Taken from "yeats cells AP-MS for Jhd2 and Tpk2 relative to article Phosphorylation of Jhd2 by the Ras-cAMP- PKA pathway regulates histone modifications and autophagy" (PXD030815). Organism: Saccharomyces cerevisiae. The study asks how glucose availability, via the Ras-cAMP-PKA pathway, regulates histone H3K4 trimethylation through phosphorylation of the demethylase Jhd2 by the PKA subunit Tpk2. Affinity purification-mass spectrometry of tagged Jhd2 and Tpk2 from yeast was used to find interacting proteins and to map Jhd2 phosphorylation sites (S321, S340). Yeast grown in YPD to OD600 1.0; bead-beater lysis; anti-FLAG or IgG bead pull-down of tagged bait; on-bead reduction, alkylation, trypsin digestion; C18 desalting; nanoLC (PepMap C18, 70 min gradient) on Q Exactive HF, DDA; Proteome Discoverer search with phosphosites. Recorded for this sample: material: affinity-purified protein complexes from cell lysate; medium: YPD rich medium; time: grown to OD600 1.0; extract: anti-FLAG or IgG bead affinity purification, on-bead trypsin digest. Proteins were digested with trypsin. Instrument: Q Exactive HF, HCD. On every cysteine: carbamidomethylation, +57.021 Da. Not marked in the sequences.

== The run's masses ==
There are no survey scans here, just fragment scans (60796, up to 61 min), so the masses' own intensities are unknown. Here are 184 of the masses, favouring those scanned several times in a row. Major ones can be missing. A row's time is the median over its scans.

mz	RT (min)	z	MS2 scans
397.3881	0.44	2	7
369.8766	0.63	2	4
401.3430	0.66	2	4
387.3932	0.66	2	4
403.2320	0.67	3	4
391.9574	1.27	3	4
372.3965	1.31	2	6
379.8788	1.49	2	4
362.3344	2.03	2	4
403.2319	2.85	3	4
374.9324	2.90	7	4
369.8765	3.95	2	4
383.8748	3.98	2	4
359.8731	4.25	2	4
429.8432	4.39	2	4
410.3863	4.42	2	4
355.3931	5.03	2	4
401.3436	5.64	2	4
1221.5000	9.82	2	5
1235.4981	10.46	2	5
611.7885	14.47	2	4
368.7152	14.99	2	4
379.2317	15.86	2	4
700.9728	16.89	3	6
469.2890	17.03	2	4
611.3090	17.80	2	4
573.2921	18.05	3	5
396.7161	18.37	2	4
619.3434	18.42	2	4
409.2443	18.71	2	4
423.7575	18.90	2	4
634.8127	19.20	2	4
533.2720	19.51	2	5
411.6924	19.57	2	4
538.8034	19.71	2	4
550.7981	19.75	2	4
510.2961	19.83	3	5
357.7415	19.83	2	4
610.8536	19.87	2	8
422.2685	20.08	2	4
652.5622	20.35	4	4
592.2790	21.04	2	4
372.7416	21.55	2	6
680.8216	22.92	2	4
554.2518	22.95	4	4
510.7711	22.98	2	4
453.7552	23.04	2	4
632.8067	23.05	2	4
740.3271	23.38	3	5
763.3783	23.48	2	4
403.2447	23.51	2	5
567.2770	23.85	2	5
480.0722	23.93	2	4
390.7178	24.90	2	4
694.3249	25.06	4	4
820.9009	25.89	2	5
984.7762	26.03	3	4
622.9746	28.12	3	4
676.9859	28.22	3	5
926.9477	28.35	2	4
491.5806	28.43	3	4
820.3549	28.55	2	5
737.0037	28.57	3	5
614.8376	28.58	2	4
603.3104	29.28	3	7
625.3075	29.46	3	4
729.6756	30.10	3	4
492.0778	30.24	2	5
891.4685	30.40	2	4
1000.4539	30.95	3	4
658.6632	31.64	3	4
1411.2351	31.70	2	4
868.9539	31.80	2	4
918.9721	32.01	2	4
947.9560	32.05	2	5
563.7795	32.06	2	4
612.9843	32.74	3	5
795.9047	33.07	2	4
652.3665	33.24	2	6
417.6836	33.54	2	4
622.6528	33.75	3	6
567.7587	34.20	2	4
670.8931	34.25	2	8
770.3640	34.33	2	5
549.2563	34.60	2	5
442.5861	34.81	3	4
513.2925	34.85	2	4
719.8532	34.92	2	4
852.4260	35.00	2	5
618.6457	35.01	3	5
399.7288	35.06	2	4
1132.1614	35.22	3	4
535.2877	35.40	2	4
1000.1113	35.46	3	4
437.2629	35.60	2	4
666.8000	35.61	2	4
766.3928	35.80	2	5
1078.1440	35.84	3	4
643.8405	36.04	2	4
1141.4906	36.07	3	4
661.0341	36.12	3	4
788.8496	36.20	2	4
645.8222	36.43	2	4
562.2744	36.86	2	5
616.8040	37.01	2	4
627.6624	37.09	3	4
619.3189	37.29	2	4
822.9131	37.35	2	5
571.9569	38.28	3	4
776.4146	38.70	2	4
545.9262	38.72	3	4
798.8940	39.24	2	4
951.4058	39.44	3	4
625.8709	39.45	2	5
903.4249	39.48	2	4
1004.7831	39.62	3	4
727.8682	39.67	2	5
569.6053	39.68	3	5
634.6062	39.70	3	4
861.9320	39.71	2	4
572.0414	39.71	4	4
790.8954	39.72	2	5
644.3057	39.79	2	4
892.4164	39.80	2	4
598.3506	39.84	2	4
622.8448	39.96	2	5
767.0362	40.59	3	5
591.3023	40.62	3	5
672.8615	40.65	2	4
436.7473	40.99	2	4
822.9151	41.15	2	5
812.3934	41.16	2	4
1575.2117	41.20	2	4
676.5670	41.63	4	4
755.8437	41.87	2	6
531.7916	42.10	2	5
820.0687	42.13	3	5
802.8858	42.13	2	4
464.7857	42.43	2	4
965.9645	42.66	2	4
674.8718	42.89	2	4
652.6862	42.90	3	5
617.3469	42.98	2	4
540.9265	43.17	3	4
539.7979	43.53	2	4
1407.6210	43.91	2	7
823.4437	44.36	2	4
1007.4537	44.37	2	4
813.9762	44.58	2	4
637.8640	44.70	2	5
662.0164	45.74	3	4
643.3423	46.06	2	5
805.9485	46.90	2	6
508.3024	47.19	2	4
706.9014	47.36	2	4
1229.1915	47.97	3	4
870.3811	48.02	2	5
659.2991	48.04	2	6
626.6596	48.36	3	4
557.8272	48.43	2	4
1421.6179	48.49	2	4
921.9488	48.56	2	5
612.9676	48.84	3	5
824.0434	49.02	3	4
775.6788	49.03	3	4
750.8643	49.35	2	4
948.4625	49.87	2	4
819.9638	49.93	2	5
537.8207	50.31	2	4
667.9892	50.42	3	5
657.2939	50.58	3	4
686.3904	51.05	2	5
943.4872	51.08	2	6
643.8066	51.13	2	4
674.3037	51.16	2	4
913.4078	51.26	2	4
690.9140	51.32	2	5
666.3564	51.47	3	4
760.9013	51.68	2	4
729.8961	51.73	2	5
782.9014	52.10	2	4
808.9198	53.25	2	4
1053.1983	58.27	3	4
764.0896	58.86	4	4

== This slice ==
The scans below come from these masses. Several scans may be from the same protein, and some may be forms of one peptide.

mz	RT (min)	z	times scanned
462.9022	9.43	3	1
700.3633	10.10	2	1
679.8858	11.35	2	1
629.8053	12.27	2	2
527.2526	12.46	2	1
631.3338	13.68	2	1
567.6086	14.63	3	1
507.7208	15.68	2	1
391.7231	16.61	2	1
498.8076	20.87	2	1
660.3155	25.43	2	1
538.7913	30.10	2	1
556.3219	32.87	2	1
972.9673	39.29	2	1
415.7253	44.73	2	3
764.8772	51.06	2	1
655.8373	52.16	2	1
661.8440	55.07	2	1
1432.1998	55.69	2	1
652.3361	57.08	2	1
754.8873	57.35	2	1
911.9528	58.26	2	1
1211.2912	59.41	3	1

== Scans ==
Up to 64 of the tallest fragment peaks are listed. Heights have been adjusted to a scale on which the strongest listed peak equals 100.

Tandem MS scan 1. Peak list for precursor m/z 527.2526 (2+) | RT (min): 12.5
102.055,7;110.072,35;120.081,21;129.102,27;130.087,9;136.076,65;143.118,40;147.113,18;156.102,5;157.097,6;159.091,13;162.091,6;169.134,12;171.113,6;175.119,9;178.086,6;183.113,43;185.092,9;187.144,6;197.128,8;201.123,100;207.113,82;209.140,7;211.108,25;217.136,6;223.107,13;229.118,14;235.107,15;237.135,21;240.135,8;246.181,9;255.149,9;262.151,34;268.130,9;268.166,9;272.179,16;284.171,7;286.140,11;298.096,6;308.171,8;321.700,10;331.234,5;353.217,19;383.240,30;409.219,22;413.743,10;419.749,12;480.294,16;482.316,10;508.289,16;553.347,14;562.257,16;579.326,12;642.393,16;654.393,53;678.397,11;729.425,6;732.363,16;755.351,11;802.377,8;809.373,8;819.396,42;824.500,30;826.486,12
Fragment ions:
- 175.119: y1
- 262.151: y2
- 562.257: y5
- 732.363: y7
- 819.396: y8
- 235.107: b2
- 802.377: y8-NH3
- 207.113: a2
- 120.081: F immonium
Best hit: SFSGLNADSR
Match confidence: 99%

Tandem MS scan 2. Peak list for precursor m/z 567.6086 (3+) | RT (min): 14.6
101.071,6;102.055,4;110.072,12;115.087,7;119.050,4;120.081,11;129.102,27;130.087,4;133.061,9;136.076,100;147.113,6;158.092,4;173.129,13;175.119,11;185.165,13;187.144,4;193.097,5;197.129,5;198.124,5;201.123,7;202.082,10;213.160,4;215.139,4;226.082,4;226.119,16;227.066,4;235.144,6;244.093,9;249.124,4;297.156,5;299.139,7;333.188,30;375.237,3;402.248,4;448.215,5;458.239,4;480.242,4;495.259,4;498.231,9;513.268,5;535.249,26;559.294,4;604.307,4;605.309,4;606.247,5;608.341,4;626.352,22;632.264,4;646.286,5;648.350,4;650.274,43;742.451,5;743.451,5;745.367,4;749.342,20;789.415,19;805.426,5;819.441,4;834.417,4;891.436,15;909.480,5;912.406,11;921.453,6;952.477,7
Fragment ions:
- 175.119: y1
- 333.188: y3
- 448.215: y4
- 535.249: y5
- 650.274: y6
- 749.342: y7
- 912.406: y8
- 513.268: b5
- 626.352: b6
- 789.415: b7
- 952.477: b8
- 158.092: y1-NH3
- 632.264: y6-H2O
- 297.156: b3-H2O
- 495.259: b5-H2O
- 608.341: b6-H2O
- 187.144: int TI-CO
- 197.129: int TI-H2O
- 215.139: int TI
- 102.055: E immonium
- 136.076: Y immonium
Best hit: KEGPTIYYVDSDGTR
Match confidence: 99%

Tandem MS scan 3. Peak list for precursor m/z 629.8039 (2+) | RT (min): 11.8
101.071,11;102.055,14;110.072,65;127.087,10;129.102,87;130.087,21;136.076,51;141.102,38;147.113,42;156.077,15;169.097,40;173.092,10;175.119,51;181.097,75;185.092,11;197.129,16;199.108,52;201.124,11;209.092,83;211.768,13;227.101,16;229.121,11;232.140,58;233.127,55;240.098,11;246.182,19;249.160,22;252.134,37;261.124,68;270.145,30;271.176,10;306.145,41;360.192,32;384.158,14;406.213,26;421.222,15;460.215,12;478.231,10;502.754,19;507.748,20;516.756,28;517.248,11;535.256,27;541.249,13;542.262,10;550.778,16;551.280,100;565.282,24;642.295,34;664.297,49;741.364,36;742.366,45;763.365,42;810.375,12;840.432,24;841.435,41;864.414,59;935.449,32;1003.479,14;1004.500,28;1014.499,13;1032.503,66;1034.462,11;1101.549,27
Fragment ions:
- 147.113: y1
- 246.182: y2
- 406.213: y3
- 535.256: y4
- 664.297: y5
- 763.365: y6
- 864.414: y7
- 935.449: y8
- 1032.503: y9
- 516.756: y9²⁺
- 565.282: y10²⁺
- 227.101: b2
- 129.102: y1-H2O
- 130.087: y1-NH3
- 517.248: y4-H2O
- 1014.499: y9-H2O
- 507.748: y9-H2O²⁺
- 209.092: b2-H2O
- 306.145: b3-H2O
- 478.231: b5-H2O
- 102.055: a1
- 199.108: a2
- 252.134: int PAT-H2O
- 270.145: int PAT
Best hit: EPPATVEECVK
Match confidence: 99%

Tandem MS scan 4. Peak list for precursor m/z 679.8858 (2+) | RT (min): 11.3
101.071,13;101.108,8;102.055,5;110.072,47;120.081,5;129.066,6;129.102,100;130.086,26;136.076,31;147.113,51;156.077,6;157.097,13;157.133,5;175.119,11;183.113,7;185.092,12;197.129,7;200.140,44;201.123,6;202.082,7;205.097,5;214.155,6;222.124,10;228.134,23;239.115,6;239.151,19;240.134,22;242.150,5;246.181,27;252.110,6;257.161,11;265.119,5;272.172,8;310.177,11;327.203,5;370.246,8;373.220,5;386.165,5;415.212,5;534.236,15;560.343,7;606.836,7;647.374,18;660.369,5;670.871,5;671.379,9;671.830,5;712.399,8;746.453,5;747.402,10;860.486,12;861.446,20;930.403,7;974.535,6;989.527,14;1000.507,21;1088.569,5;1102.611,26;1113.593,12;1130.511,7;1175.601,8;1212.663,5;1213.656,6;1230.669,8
Fragment ions:
- 147.113: y1
- 246.181: y2
- 560.343: y5
- 647.374: y6
- 860.486: y8
- 989.527: y9
- 1102.611: y10
- 1230.669: y11
- 257.161: b2
- 370.246: b3
- 712.399: b6
- 1000.507: b9
- 1113.593: b10
- 1212.663: b11
- 606.836: b11²⁺
- 129.102: y1-H2O
- 130.086: y1-NH3
- 239.151: b2-H2O
- 240.134: b2-NH3
- 101.108: a1
- 671.379: prec-NH3²⁺
- 327.203: int NIV
- 101.071: Q immonium
- 102.055: E immonium
- 1213.656: b11 iso1
Best hit: KQLENVSSNIVK
Match confidence: 99%

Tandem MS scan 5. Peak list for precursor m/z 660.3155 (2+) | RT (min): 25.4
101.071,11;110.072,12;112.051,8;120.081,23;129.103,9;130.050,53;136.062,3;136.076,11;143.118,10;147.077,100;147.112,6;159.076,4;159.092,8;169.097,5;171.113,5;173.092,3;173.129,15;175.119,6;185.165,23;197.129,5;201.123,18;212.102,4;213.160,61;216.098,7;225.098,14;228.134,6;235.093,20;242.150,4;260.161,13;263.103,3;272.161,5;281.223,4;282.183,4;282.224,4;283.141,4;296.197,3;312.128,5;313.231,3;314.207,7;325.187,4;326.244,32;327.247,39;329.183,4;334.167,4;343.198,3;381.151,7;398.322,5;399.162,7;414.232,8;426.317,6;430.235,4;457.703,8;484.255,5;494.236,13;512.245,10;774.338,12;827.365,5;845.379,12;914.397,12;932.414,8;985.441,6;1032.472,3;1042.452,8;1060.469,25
Fragment ions:
- 147.077: y1
- 260.161: y2
- 932.414: b8
- 1060.469: b10
- 130.050: y1-NH3
- 242.150: y2-H2O
- 914.397: b8-H2O
- 457.703: b8-H2O²⁺
- 985.441: b9-H2O
- 1042.452: b10-H2O
- 1032.472: a10
- 101.071: Q immonium
- 120.081: F immonium
Best hit: KEFNDPSNAGLQ
Match confidence: 60%
Not ruled out: anything else (40%)

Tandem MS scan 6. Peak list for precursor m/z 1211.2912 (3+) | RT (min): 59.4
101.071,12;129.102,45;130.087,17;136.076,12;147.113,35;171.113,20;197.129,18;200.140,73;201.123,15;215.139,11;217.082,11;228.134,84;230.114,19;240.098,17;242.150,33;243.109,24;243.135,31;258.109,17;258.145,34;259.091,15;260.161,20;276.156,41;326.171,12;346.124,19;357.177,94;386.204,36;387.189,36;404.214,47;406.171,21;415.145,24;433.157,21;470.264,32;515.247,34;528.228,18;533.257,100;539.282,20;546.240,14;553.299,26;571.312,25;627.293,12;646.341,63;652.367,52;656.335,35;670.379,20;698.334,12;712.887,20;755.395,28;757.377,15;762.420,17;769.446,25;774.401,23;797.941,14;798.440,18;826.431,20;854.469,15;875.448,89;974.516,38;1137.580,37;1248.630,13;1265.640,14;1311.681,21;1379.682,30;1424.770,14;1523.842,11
Fragment ions:
- 147.113: y1
- 276.156: y2
- 404.214: y3
- 533.257: y4
- 646.341: y5
- 774.401: y6
- 875.448: y7
- 974.516: y8
- 1137.580: y9
- 1265.640: y10
- 1379.682: y11
- 228.134: b2
- 357.177: b3
- 470.264: b4
- 571.312: b5
- 670.379: b6
- 769.446: b7
- 1311.681: b12
- 1424.770: b13
- 712.887: b13²⁺
- 1523.842: b14
- 762.420: b14²⁺
- 797.941: b15²⁺
- 129.102: y1-H2O
- 130.087: y1-NH3
- 258.145: y2-H2O
- 386.204: y3-H2O
- 387.189: y3-NH3
- 515.247: y4-H2O
- 757.377: y6-NH3
- 553.299: b5-H2O
- 652.367: b6-H2O
- 200.140: a2
- 171.113: int VA
- 197.129: int IT-H2O
- 201.123: int TV
- 215.139: int IT
- 217.082: int SE
- 230.114: int TQ
- 240.098: int EQ-H2O
- 242.150: int QI
- 243.109: int NQ
- 243.135: int IE
- 258.109: int EQ
- 259.091: int EE
- 346.124: int SEE
- 406.171: int NQY
- 415.145: int PDSD
- 433.157: int SSEE
- 528.228: int PDSDI
- 101.071: Q immonium
- 136.076: Y immonium
- 798.440: b15²⁺ iso1
Best hit: NIEITVVKPDSDIVALSSEEINQYVTQIEQEK
Match confidence: 99%

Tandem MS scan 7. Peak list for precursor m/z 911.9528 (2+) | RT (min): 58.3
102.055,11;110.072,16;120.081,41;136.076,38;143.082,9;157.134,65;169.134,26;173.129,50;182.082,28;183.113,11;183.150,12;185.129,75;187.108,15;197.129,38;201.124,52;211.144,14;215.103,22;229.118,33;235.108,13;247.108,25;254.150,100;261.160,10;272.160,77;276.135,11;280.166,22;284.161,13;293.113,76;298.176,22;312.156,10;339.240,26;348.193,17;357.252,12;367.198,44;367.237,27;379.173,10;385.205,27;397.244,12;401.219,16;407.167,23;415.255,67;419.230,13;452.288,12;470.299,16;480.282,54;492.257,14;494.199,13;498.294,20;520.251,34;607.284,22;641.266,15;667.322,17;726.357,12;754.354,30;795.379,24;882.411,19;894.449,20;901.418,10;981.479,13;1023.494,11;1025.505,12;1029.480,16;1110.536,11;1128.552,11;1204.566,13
Fragment ions:
- 182.082: y1
- 1204.566: y10
- 185.129: b2
- 272.160: b3
- 1025.505: b10
- 293.113: y2-H2O
- 254.150: b3-H2O
- 367.237: b4-H2O
- 157.134: a2
- 348.193: int SIF
- 407.167: int PDGH
- 520.251: int PDGHI
- 667.322: int PDGHIF
- 102.055: E immonium
- 110.072: H immonium
- 120.081: F immonium
- 136.076: Y immonium
Best hit: ALSIFSPDGHIFQVEY
Match confidence: 70%
Not ruled out: anything else (30%)

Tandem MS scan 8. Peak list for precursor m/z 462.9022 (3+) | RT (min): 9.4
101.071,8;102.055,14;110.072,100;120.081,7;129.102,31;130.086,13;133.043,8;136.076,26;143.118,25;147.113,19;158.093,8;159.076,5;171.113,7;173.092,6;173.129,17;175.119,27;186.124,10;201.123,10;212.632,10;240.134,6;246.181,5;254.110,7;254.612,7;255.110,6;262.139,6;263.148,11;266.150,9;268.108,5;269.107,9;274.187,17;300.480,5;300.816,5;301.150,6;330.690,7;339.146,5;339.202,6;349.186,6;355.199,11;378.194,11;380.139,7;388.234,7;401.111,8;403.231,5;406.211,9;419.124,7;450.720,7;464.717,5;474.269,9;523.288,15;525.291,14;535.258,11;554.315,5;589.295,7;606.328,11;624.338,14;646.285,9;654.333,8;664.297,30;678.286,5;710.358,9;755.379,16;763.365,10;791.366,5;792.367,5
Compared with scan 3, this peptide measures about 128.09 Da heavier. The peaks in common include that scan's y1, y2, y3, y4, y5 and y6. Shifted by that mass: scan 3's b2 to 355.199 (b3 here).
Fragment ions:
- 147.113: y1
- 246.181: y2
- 406.211: y3
- 535.258: y4
- 664.297: y5
- 763.365: y6
- 355.199: b3
- 523.288: b5
- 624.338: b6
- 129.102: y1-H2O
- 130.086: y1-NH3
- 646.285: y5-H2O
- 240.134: b2-H2O
- 606.328: b6-H2O
- 266.150: int PPA
- 401.111: int EEC-H2O
- 419.124: int EEC
- 102.055: E immonium
- 133.043: C(cam) immonium
Best hit: KEPPATVEECVK
Match confidence: 99%

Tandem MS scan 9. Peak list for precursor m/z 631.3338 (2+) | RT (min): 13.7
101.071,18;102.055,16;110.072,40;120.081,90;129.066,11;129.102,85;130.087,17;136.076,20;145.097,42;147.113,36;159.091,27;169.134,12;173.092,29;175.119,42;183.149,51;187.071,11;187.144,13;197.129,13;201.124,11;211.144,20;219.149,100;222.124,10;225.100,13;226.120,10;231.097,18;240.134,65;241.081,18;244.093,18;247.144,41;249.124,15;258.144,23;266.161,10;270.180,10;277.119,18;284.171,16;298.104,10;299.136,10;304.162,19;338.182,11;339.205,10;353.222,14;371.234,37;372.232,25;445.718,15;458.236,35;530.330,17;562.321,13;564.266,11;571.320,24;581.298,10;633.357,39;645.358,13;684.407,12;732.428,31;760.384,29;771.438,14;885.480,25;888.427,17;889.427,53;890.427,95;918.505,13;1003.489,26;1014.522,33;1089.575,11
Fragment ions:
- 147.113: y1
- 562.321: y5
- 633.357: y6
- 732.428: y7
- 918.505: y8
- 1089.575: y10
- 173.092: b2
- 129.102: y1-H2O
- 130.087: y1-NH3
- 145.097: a2
- 101.071: Q immonium
- 159.091: W immonium
Best hit: TAGNWVASQTVK
Match confidence: 90%

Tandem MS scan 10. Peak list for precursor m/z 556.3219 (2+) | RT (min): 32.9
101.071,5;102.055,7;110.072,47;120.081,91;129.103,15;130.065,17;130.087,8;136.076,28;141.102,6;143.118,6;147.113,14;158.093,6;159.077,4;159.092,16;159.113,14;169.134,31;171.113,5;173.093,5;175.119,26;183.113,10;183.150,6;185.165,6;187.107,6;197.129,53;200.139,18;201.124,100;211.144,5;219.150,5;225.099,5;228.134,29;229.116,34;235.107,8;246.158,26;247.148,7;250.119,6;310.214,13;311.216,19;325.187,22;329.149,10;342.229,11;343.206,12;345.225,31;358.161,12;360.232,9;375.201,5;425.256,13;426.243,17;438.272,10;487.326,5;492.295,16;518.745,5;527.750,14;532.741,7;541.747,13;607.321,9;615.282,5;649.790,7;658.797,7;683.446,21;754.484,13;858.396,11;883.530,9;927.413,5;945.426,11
Fragment ions:
- 147.113: y1
- 487.326: y4
- 683.446: y6
- 342.229: y6²⁺
- 754.484: y7
- 883.530: y8
- 229.116: b2
- 358.161: b3
- 129.103: y1-H2O
- 130.087: y1-NH3
- 201.124: a2
- 325.187: int PVQ
- 438.272: int PVQI
- 101.071: Q immonium
- 102.055: E immonium
Best hit: DLEAPVQIVK
Match confidence: 99%

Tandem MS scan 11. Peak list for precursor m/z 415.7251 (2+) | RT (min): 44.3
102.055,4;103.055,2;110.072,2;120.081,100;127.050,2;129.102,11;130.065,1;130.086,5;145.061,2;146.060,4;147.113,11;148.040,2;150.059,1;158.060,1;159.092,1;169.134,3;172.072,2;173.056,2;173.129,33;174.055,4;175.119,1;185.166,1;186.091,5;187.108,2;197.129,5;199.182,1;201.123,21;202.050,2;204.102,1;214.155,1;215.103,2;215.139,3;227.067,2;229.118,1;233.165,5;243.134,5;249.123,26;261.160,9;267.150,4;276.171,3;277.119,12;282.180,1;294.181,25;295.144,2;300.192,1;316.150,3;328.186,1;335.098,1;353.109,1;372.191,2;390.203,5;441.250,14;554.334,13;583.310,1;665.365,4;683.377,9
Fragment ions: nothing assigned
Best hit: none found

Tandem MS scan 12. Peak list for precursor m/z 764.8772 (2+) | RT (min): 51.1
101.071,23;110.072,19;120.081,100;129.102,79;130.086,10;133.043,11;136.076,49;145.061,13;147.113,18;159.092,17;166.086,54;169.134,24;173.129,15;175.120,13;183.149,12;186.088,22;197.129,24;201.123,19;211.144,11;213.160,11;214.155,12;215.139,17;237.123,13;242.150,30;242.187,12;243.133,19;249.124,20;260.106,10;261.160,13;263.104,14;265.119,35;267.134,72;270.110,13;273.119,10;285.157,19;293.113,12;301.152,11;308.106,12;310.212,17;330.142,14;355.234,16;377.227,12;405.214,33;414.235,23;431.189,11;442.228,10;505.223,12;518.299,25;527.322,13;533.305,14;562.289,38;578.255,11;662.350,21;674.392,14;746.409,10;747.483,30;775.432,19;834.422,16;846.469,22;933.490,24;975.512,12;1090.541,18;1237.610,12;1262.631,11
Fragment ions:
- 166.086: y1
- 267.134: y2
- 242.187: b2
- 414.235: b4
- 527.322: b5
- 674.392: b6
- 834.422: b7
- 933.490: b8
- 1262.631: b12
- 249.124: y2-H2O
- 578.255: y6-H2O
- 273.119: int SGQ
- 301.152: int KGD
- 330.142: int GSGQ
- 101.071: Q immonium
- 120.081: F immonium
- 133.043: C(cam) immonium
Best hit: LKGDIFCVGSGQTF
Match confidence: 99%

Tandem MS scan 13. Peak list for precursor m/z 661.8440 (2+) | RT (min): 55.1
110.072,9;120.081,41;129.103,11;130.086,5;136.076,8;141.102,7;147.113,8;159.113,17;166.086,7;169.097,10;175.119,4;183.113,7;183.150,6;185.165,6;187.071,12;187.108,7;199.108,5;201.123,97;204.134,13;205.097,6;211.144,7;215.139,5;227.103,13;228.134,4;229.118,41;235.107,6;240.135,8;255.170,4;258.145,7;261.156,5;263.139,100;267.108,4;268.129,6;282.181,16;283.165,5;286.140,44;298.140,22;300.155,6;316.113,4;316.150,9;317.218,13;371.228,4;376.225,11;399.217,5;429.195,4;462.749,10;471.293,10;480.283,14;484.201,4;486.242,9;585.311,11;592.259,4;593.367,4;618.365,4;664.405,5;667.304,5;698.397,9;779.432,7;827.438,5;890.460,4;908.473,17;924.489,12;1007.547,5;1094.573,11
Fragment ions:
- 147.113: y1
- 204.134: y2
- 317.218: y3
- 480.283: y4
- 593.367: y5
- 664.405: y6
- 779.432: y7
- 908.473: y8
- 1007.547: y9
- 1094.573: y10
- 229.118: b2
- 316.150: b3
- 129.103: y1-H2O
- 130.086: y1-NH3
- 187.108: y2-NH3
- 890.460: y8-H2O
- 298.140: b3-H2O
- 201.123: a2
- 300.155: int DAL
- 316.113: int EDA
- 429.195: int EDAL
- 136.076: Y immonium
Best hit: DLSVEDALYLGK
Match confidence: 99%

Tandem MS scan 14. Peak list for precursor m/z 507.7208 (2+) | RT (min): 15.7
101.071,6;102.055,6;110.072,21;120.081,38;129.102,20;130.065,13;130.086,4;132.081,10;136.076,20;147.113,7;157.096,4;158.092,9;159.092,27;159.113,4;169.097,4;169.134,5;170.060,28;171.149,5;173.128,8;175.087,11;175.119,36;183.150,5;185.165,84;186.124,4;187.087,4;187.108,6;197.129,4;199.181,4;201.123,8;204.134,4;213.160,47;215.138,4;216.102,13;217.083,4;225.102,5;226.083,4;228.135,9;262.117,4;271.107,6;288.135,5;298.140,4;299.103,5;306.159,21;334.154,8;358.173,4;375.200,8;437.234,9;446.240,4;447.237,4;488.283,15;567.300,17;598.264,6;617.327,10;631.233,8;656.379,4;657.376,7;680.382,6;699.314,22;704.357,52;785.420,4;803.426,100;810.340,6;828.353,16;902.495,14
Fragment ions:
- 175.119: y1
- 306.159: y2
- 598.264: y4
- 699.314: y5
- 828.353: y6
- 158.092: y1-NH3
- 810.340: y6-H2O
- 288.135: a2
- 102.055: E immonium
- 136.076: Y immonium
- 159.092: W immonium
Best hit: WETYEMR
Match confidence: 99%

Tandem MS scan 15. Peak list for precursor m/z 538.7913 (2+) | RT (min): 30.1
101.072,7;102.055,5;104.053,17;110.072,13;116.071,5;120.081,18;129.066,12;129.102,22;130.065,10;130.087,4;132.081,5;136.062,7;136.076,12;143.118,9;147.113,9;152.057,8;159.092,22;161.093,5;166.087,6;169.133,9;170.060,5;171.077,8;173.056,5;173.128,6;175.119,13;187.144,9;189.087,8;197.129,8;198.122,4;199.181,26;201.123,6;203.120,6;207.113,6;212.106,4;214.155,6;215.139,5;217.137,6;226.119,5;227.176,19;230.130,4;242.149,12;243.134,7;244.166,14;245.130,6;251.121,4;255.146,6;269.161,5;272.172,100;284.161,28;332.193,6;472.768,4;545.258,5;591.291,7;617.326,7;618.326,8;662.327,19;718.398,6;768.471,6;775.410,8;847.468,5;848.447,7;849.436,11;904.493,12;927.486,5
Fragment ions:
- 175.119: y1
- 272.172: y2
- 591.291: y5
- 662.327: y6
- 775.410: y7
- 189.087: b2
- 255.146: y2-NH3
- 171.077: b2-H2O
- 284.161: b3-H2O
- 161.093: a2
- 242.149: int IAG
- 120.081: F immonium
Best hit: STLIAGFDPR
Match confidence: 99%

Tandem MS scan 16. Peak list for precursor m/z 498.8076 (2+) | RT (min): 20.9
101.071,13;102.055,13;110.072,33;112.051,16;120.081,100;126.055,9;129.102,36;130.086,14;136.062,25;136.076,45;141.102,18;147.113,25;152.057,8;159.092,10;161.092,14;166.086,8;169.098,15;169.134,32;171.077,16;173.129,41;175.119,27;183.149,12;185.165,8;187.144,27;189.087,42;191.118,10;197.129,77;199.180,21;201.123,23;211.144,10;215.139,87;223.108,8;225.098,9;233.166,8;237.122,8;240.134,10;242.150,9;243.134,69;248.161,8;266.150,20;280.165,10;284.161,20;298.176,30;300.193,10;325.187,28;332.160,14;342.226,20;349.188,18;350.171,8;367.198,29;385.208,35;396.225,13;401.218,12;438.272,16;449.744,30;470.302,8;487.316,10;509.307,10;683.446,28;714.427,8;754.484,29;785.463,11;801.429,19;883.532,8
Against scan 10, the neutral mass is about 115.03 Da lighter. Recurring here: scan 10's y1, y6, y6²⁺, y7 and y8. Shifted by that mass: that scan's b3 to 243.134 (b2 here).
Fragment ions:
- 147.113: y1
- 683.446: y6
- 342.226: y6²⁺
- 754.484: y7
- 883.532: y8
- 243.134: b2
- 129.102: y1-H2O
- 130.086: y1-NH3
- 470.302: y4-NH3
- 215.139: a2
- 325.187: int PVQ
- 396.225: int APVQ
- 438.272: int PVQI
- 101.071: Q immonium
- 102.055: E immonium
Best hit: LEAPVQIVK
Match confidence: 99%

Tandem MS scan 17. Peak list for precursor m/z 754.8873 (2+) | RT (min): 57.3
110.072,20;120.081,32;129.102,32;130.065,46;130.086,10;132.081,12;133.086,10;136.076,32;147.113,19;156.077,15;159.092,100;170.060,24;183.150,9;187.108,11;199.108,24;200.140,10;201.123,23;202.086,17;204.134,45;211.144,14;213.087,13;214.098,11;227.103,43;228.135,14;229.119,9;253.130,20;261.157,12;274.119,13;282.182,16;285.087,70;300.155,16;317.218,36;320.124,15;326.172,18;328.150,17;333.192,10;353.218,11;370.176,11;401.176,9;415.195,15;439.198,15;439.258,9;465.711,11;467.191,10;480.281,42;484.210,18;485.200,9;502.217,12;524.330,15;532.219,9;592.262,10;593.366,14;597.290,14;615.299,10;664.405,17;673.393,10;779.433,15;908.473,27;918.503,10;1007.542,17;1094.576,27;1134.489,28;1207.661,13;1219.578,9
Compared with scan 13, this peptide measures about 186.09 Da heavier. Recurring here: that scan's y3, y4, y5, y6, y7, y8, y9 and y10. Moved by the same mass: that scan's b2 to 415.195 (b3 here).
Fragment ions:
- 147.113: y1
- 204.134: y2
- 317.218: y3
- 480.281: y4
- 593.366: y5
- 664.405: y6
- 779.433: y7
- 908.473: y8
- 1007.542: y9
- 1094.576: y10
- 1207.661: y11
- 415.195: b3
- 129.102: y1-H2O
- 130.086: y1-NH3
- 187.108: y2-NH3
- 274.119: a2
- 300.155: int DAL
- 136.076: Y immonium
- 159.092: W immonium
Best hit: WDLSVEDALYLGK
Match confidence: 99%

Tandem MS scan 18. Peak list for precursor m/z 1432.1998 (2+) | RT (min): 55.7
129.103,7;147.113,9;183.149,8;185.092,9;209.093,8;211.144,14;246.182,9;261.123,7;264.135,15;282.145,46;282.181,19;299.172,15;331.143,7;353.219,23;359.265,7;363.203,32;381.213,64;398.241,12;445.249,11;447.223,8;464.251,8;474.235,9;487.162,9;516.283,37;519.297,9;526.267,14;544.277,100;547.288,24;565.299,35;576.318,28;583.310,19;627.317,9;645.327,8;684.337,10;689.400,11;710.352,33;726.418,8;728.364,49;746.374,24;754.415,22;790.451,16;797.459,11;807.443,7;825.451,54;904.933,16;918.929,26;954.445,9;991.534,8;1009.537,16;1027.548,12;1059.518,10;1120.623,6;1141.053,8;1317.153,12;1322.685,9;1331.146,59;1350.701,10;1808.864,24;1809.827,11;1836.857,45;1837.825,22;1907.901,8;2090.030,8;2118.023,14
Fragment ions:
- 147.113: y1
- 246.182: y2
- 359.265: y3
- 519.297: y4
- 576.318: y5
- 689.400: y6
- 790.451: y7
- 1350.701: y13
- 1836.857: y18
- 918.929: y18²⁺
- 1907.901: y19
- 954.445: y19²⁺
- 2118.023: y21
- 1059.518: y21²⁺
- 1141.053: y22²⁺
- 1331.146: y26²⁺
- 583.310: b6
- 746.374: b7
- 1027.548: b10
- 129.103: y1-H2O
- 185.092: b2-H2O
- 282.145: b3-H2O
- 565.299: b6-H2O
- 728.364: b7-H2O
- 1009.537: b10-H2O
- 183.149: int PL-CO
- 211.144: int PL
- 261.123: int YP
- 282.181: int PLA
- 331.143: int LGC
- 381.213: int PPSV
- 445.249: int YPLA
- 447.223: int PSVY
- 487.162: int PGCGD
- 544.277: int PPSVY
Best hit: TTPPSVYPLAPGCGDTT[+27.9949]GSSVTLGCLVK
Match confidence: 30%
Not ruled out: TTPPSVYPLAPGCGDT[+27.9949]TGSSVTLGCLVK (30%); TTPPSVYPLAPGCGDTTGSS[+27.9949]VTLGCLVK (10%); TTPPSVYPLAPGCGDTTGS[+27.9949]SVTLGCLVK (10%)
Same sequence; the site is what is uncertain.

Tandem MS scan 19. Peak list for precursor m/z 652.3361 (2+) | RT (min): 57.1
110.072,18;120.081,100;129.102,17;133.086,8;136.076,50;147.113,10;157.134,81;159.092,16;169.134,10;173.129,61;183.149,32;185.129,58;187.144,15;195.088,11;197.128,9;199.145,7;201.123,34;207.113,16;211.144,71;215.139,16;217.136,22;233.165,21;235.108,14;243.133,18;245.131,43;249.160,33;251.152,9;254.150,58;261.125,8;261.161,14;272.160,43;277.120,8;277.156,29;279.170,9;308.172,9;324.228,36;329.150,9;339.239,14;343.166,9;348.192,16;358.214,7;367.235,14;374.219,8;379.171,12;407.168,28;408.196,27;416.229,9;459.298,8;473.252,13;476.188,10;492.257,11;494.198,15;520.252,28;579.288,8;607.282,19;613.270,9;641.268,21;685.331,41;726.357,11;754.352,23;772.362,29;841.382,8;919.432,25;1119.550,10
Fragment ions:
- 279.170: y2
- 416.229: y3
- 473.252: y4
- 685.331: y6
- 343.166: y6²⁺
- 772.362: y7
- 919.432: y8
- 1119.550: y10
- 185.129: b2
- 272.160: b3
- 261.161: y2-H2O
- 754.352: y7-H2O
- 254.150: b3-H2O
- 367.235: b4-H2O
- 157.134: a2
- 308.172: int GHI
- 348.192: int SIF
- 407.168: int PDGH
- 520.252: int PDGHI
- 110.072: H immonium
- 120.081: F immonium
Best hit: ALSIFSPDGHIF
Match confidence: 99%

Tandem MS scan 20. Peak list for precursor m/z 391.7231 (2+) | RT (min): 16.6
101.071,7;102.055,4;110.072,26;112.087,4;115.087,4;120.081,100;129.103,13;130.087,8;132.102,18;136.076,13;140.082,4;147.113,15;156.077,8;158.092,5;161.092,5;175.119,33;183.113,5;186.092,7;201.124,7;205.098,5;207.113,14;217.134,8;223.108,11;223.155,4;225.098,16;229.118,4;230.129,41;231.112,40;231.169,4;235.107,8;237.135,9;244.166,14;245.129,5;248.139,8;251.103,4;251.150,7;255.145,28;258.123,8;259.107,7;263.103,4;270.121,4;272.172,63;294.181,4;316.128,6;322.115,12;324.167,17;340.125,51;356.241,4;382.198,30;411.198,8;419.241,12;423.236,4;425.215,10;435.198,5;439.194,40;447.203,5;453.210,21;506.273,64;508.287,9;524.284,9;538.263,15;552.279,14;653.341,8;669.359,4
Fragment ions:
- 132.102: y1
- 231.169: y2
- 669.359: y6
- 229.118: b2
- 453.210: b4
- 552.279: b5
- 435.198: b4-H2O
- 201.124: a2
- 425.215: a4
- 524.284: a5
- 110.072: H immonium
Best hit: IDSHVVL
Match confidence: 75%
Not ruled out: anything else (25%)

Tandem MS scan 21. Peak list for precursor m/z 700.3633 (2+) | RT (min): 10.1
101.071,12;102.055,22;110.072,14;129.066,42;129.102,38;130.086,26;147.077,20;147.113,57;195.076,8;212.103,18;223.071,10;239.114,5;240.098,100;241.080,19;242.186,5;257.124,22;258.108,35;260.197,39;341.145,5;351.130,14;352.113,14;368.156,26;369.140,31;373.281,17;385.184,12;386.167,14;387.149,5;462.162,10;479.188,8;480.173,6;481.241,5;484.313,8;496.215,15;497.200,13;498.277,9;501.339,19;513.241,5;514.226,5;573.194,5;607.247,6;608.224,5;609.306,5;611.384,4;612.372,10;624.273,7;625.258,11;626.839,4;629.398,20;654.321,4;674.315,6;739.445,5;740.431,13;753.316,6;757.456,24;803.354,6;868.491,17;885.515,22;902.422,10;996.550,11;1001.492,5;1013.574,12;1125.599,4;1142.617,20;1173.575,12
Fragment ions:
- 147.113: y1
- 260.197: y2
- 373.281: y3
- 501.339: y4
- 629.398: y5
- 757.456: y6
- 885.515: y7
- 1013.574: y8
- 1142.617: y9
- 258.108: b2
- 387.149: b3
- 129.102: y1-H2O
- 130.086: y1-NH3
- 242.186: y2-H2O
- 484.313: y4-NH3
- 612.372: y5-NH3
- 740.431: y6-NH3
- 868.491: y7-NH3
- 996.550: y8-NH3
- 1125.599: y9-NH3
- 626.839: y10-H2O²⁺
- 240.098: b2-H2O
- 241.080: b2-NH3
- 369.140: b3-H2O
- 497.200: b4-H2O
- 625.258: b5-H2O
- 753.316: b6-H2O
- 102.055: a1
- 257.124: int QQ
- 368.156: int QEQ-H2O
- 385.184: int QQQ
- 386.167: int QEQ
- 513.241: int QQQQ
- 514.226: int QEQQ
- 101.071: Q immonium
Best hit: EQEQQQQQIIK
Match confidence: 99%

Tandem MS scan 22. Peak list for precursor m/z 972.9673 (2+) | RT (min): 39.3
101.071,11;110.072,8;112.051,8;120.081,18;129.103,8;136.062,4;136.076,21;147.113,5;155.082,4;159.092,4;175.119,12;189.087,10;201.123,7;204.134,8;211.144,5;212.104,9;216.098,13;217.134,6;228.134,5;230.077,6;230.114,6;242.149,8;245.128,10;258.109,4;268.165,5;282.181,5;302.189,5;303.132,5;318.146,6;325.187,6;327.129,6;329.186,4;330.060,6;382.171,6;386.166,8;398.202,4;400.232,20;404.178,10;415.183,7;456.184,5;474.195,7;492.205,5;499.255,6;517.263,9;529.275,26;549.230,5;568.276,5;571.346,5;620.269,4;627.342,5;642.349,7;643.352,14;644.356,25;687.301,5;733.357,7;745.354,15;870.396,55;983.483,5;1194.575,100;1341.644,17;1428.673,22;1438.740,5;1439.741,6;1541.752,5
Fragment ions:
- 175.119: y1
- 400.232: y3
- 529.275: y4
- 870.396: y7
- 983.483: y8
- 1194.575: y10
- 1341.644: y11
- 1428.673: y12
- 1541.752: y13
- 189.087: b2
- 404.178: b4
- 517.263: b5
- 258.109: b3-H2O
- 386.166: b4-H2O
- 499.255: b5-H2O
- 733.357: b7-H2O
- 201.123: int LS
- 211.144: int IP
- 212.104: int PN
- 216.098: int SQ
- 217.134: int FP-CO
- 228.134: int NI
- 242.149: int QL
- 245.128: int FP
- 303.132: int SSQ
- 325.187: int PNI
- 101.071: Q immonium
- 120.081: F immonium
Best hit: TSSQLSFPNIPEDEPQR
Match confidence: 99%

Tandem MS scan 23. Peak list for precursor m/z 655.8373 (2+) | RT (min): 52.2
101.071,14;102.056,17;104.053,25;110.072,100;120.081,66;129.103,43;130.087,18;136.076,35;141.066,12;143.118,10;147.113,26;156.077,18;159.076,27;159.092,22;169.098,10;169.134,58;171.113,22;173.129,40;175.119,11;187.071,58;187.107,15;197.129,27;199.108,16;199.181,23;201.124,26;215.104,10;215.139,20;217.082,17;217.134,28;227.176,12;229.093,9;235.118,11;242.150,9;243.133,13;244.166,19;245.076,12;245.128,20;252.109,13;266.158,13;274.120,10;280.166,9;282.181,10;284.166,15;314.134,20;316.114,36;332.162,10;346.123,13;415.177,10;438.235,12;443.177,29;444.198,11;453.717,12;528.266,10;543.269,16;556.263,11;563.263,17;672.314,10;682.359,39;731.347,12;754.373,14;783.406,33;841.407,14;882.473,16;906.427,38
Fragment ions:
- 147.113: y1
- 438.235: y4
- 682.359: y6
- 783.406: y7
- 882.473: y8
- 187.071: b2
- 316.114: b3
- 528.266: b5
- 129.103: y1-H2O
- 130.087: y1-NH3
- 159.076: a2
- 102.056: E immonium
- 120.081: F immonium
Best hit: GEELVTPFGSFK
Match confidence: 99%

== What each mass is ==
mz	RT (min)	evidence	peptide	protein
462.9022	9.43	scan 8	KEPPATVEECVK	PRE6
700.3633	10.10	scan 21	EQEQQQQQIIK	RPS20
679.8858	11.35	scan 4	KQLENVSSNIVK	RPS20
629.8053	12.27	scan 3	EPPATVEECVK	PRE6
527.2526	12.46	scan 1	SFSGLNADSR	PRE6
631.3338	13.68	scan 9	TAGNWVASQTVK	PRE2
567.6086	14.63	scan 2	KEGPTIYYVDSDGTR	PRE2
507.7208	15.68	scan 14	WETYEMR	RPS20
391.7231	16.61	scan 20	IDSHVVL (uncertain)	PRE6, if the peptide is right
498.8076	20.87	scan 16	LEAPVQIVK	RPS20
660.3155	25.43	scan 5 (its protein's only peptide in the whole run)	KEFNDPSNAGLQ (uncertain)	CCP1, if the peptide is right (rests on one peptide)
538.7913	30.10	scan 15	STLIAGFDPR	PRE6
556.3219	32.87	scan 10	DLEAPVQIVK	RPS20
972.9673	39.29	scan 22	TSSQLSFPNIPEDEPQR	PAL1
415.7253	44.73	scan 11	unknown	-
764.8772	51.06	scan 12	LKGDIFCVGSGQTF	PRE2
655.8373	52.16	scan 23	GEELVTPFGSFK	YIP3
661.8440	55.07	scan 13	DLSVEDALYLGK	PRE2
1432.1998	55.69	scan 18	TTPPSVYPLAPGCGDTT[+27.9949]GSSVTLGCLVK (site uncertain)	-
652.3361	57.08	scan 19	ALSIFSPDGHIF	PRE6
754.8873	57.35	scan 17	WDLSVEDALYLGK	PRE2
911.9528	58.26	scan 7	ALSIFSPDGHIFQVEY (uncertain)	PRE6, if the peptide is right
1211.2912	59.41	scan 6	NIEITVVKPDSDIVALSSEEINQYVTQIEQEK	PRE6

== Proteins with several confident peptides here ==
- Scans 1, 3, 6, 8, 15 and 19: 6 peptides of Proteasome subunit alpha type-4 (PRE6, P40303). These scans cover residues 7-18, 74-83, 132-141, 182-193 and 209-240 of its 254 residues. Scans 7 and 20 may belong here too.
- Scans 2, 9, 12, 13 and 17: 5 peptides of Proteasome subunit beta type-5 (PRE2, P30656). These scans cover residues 96-107, 182-210 and 221-233 of its 287 residues.
- Scans 4, 10, 14, 16 and 21: 5 peptides of Small ribosomal subunit protein uS10 (RPS20, P38701). These scans cover residues 11-21, 32-43, 79-85 and 92-101 of its 121 residues.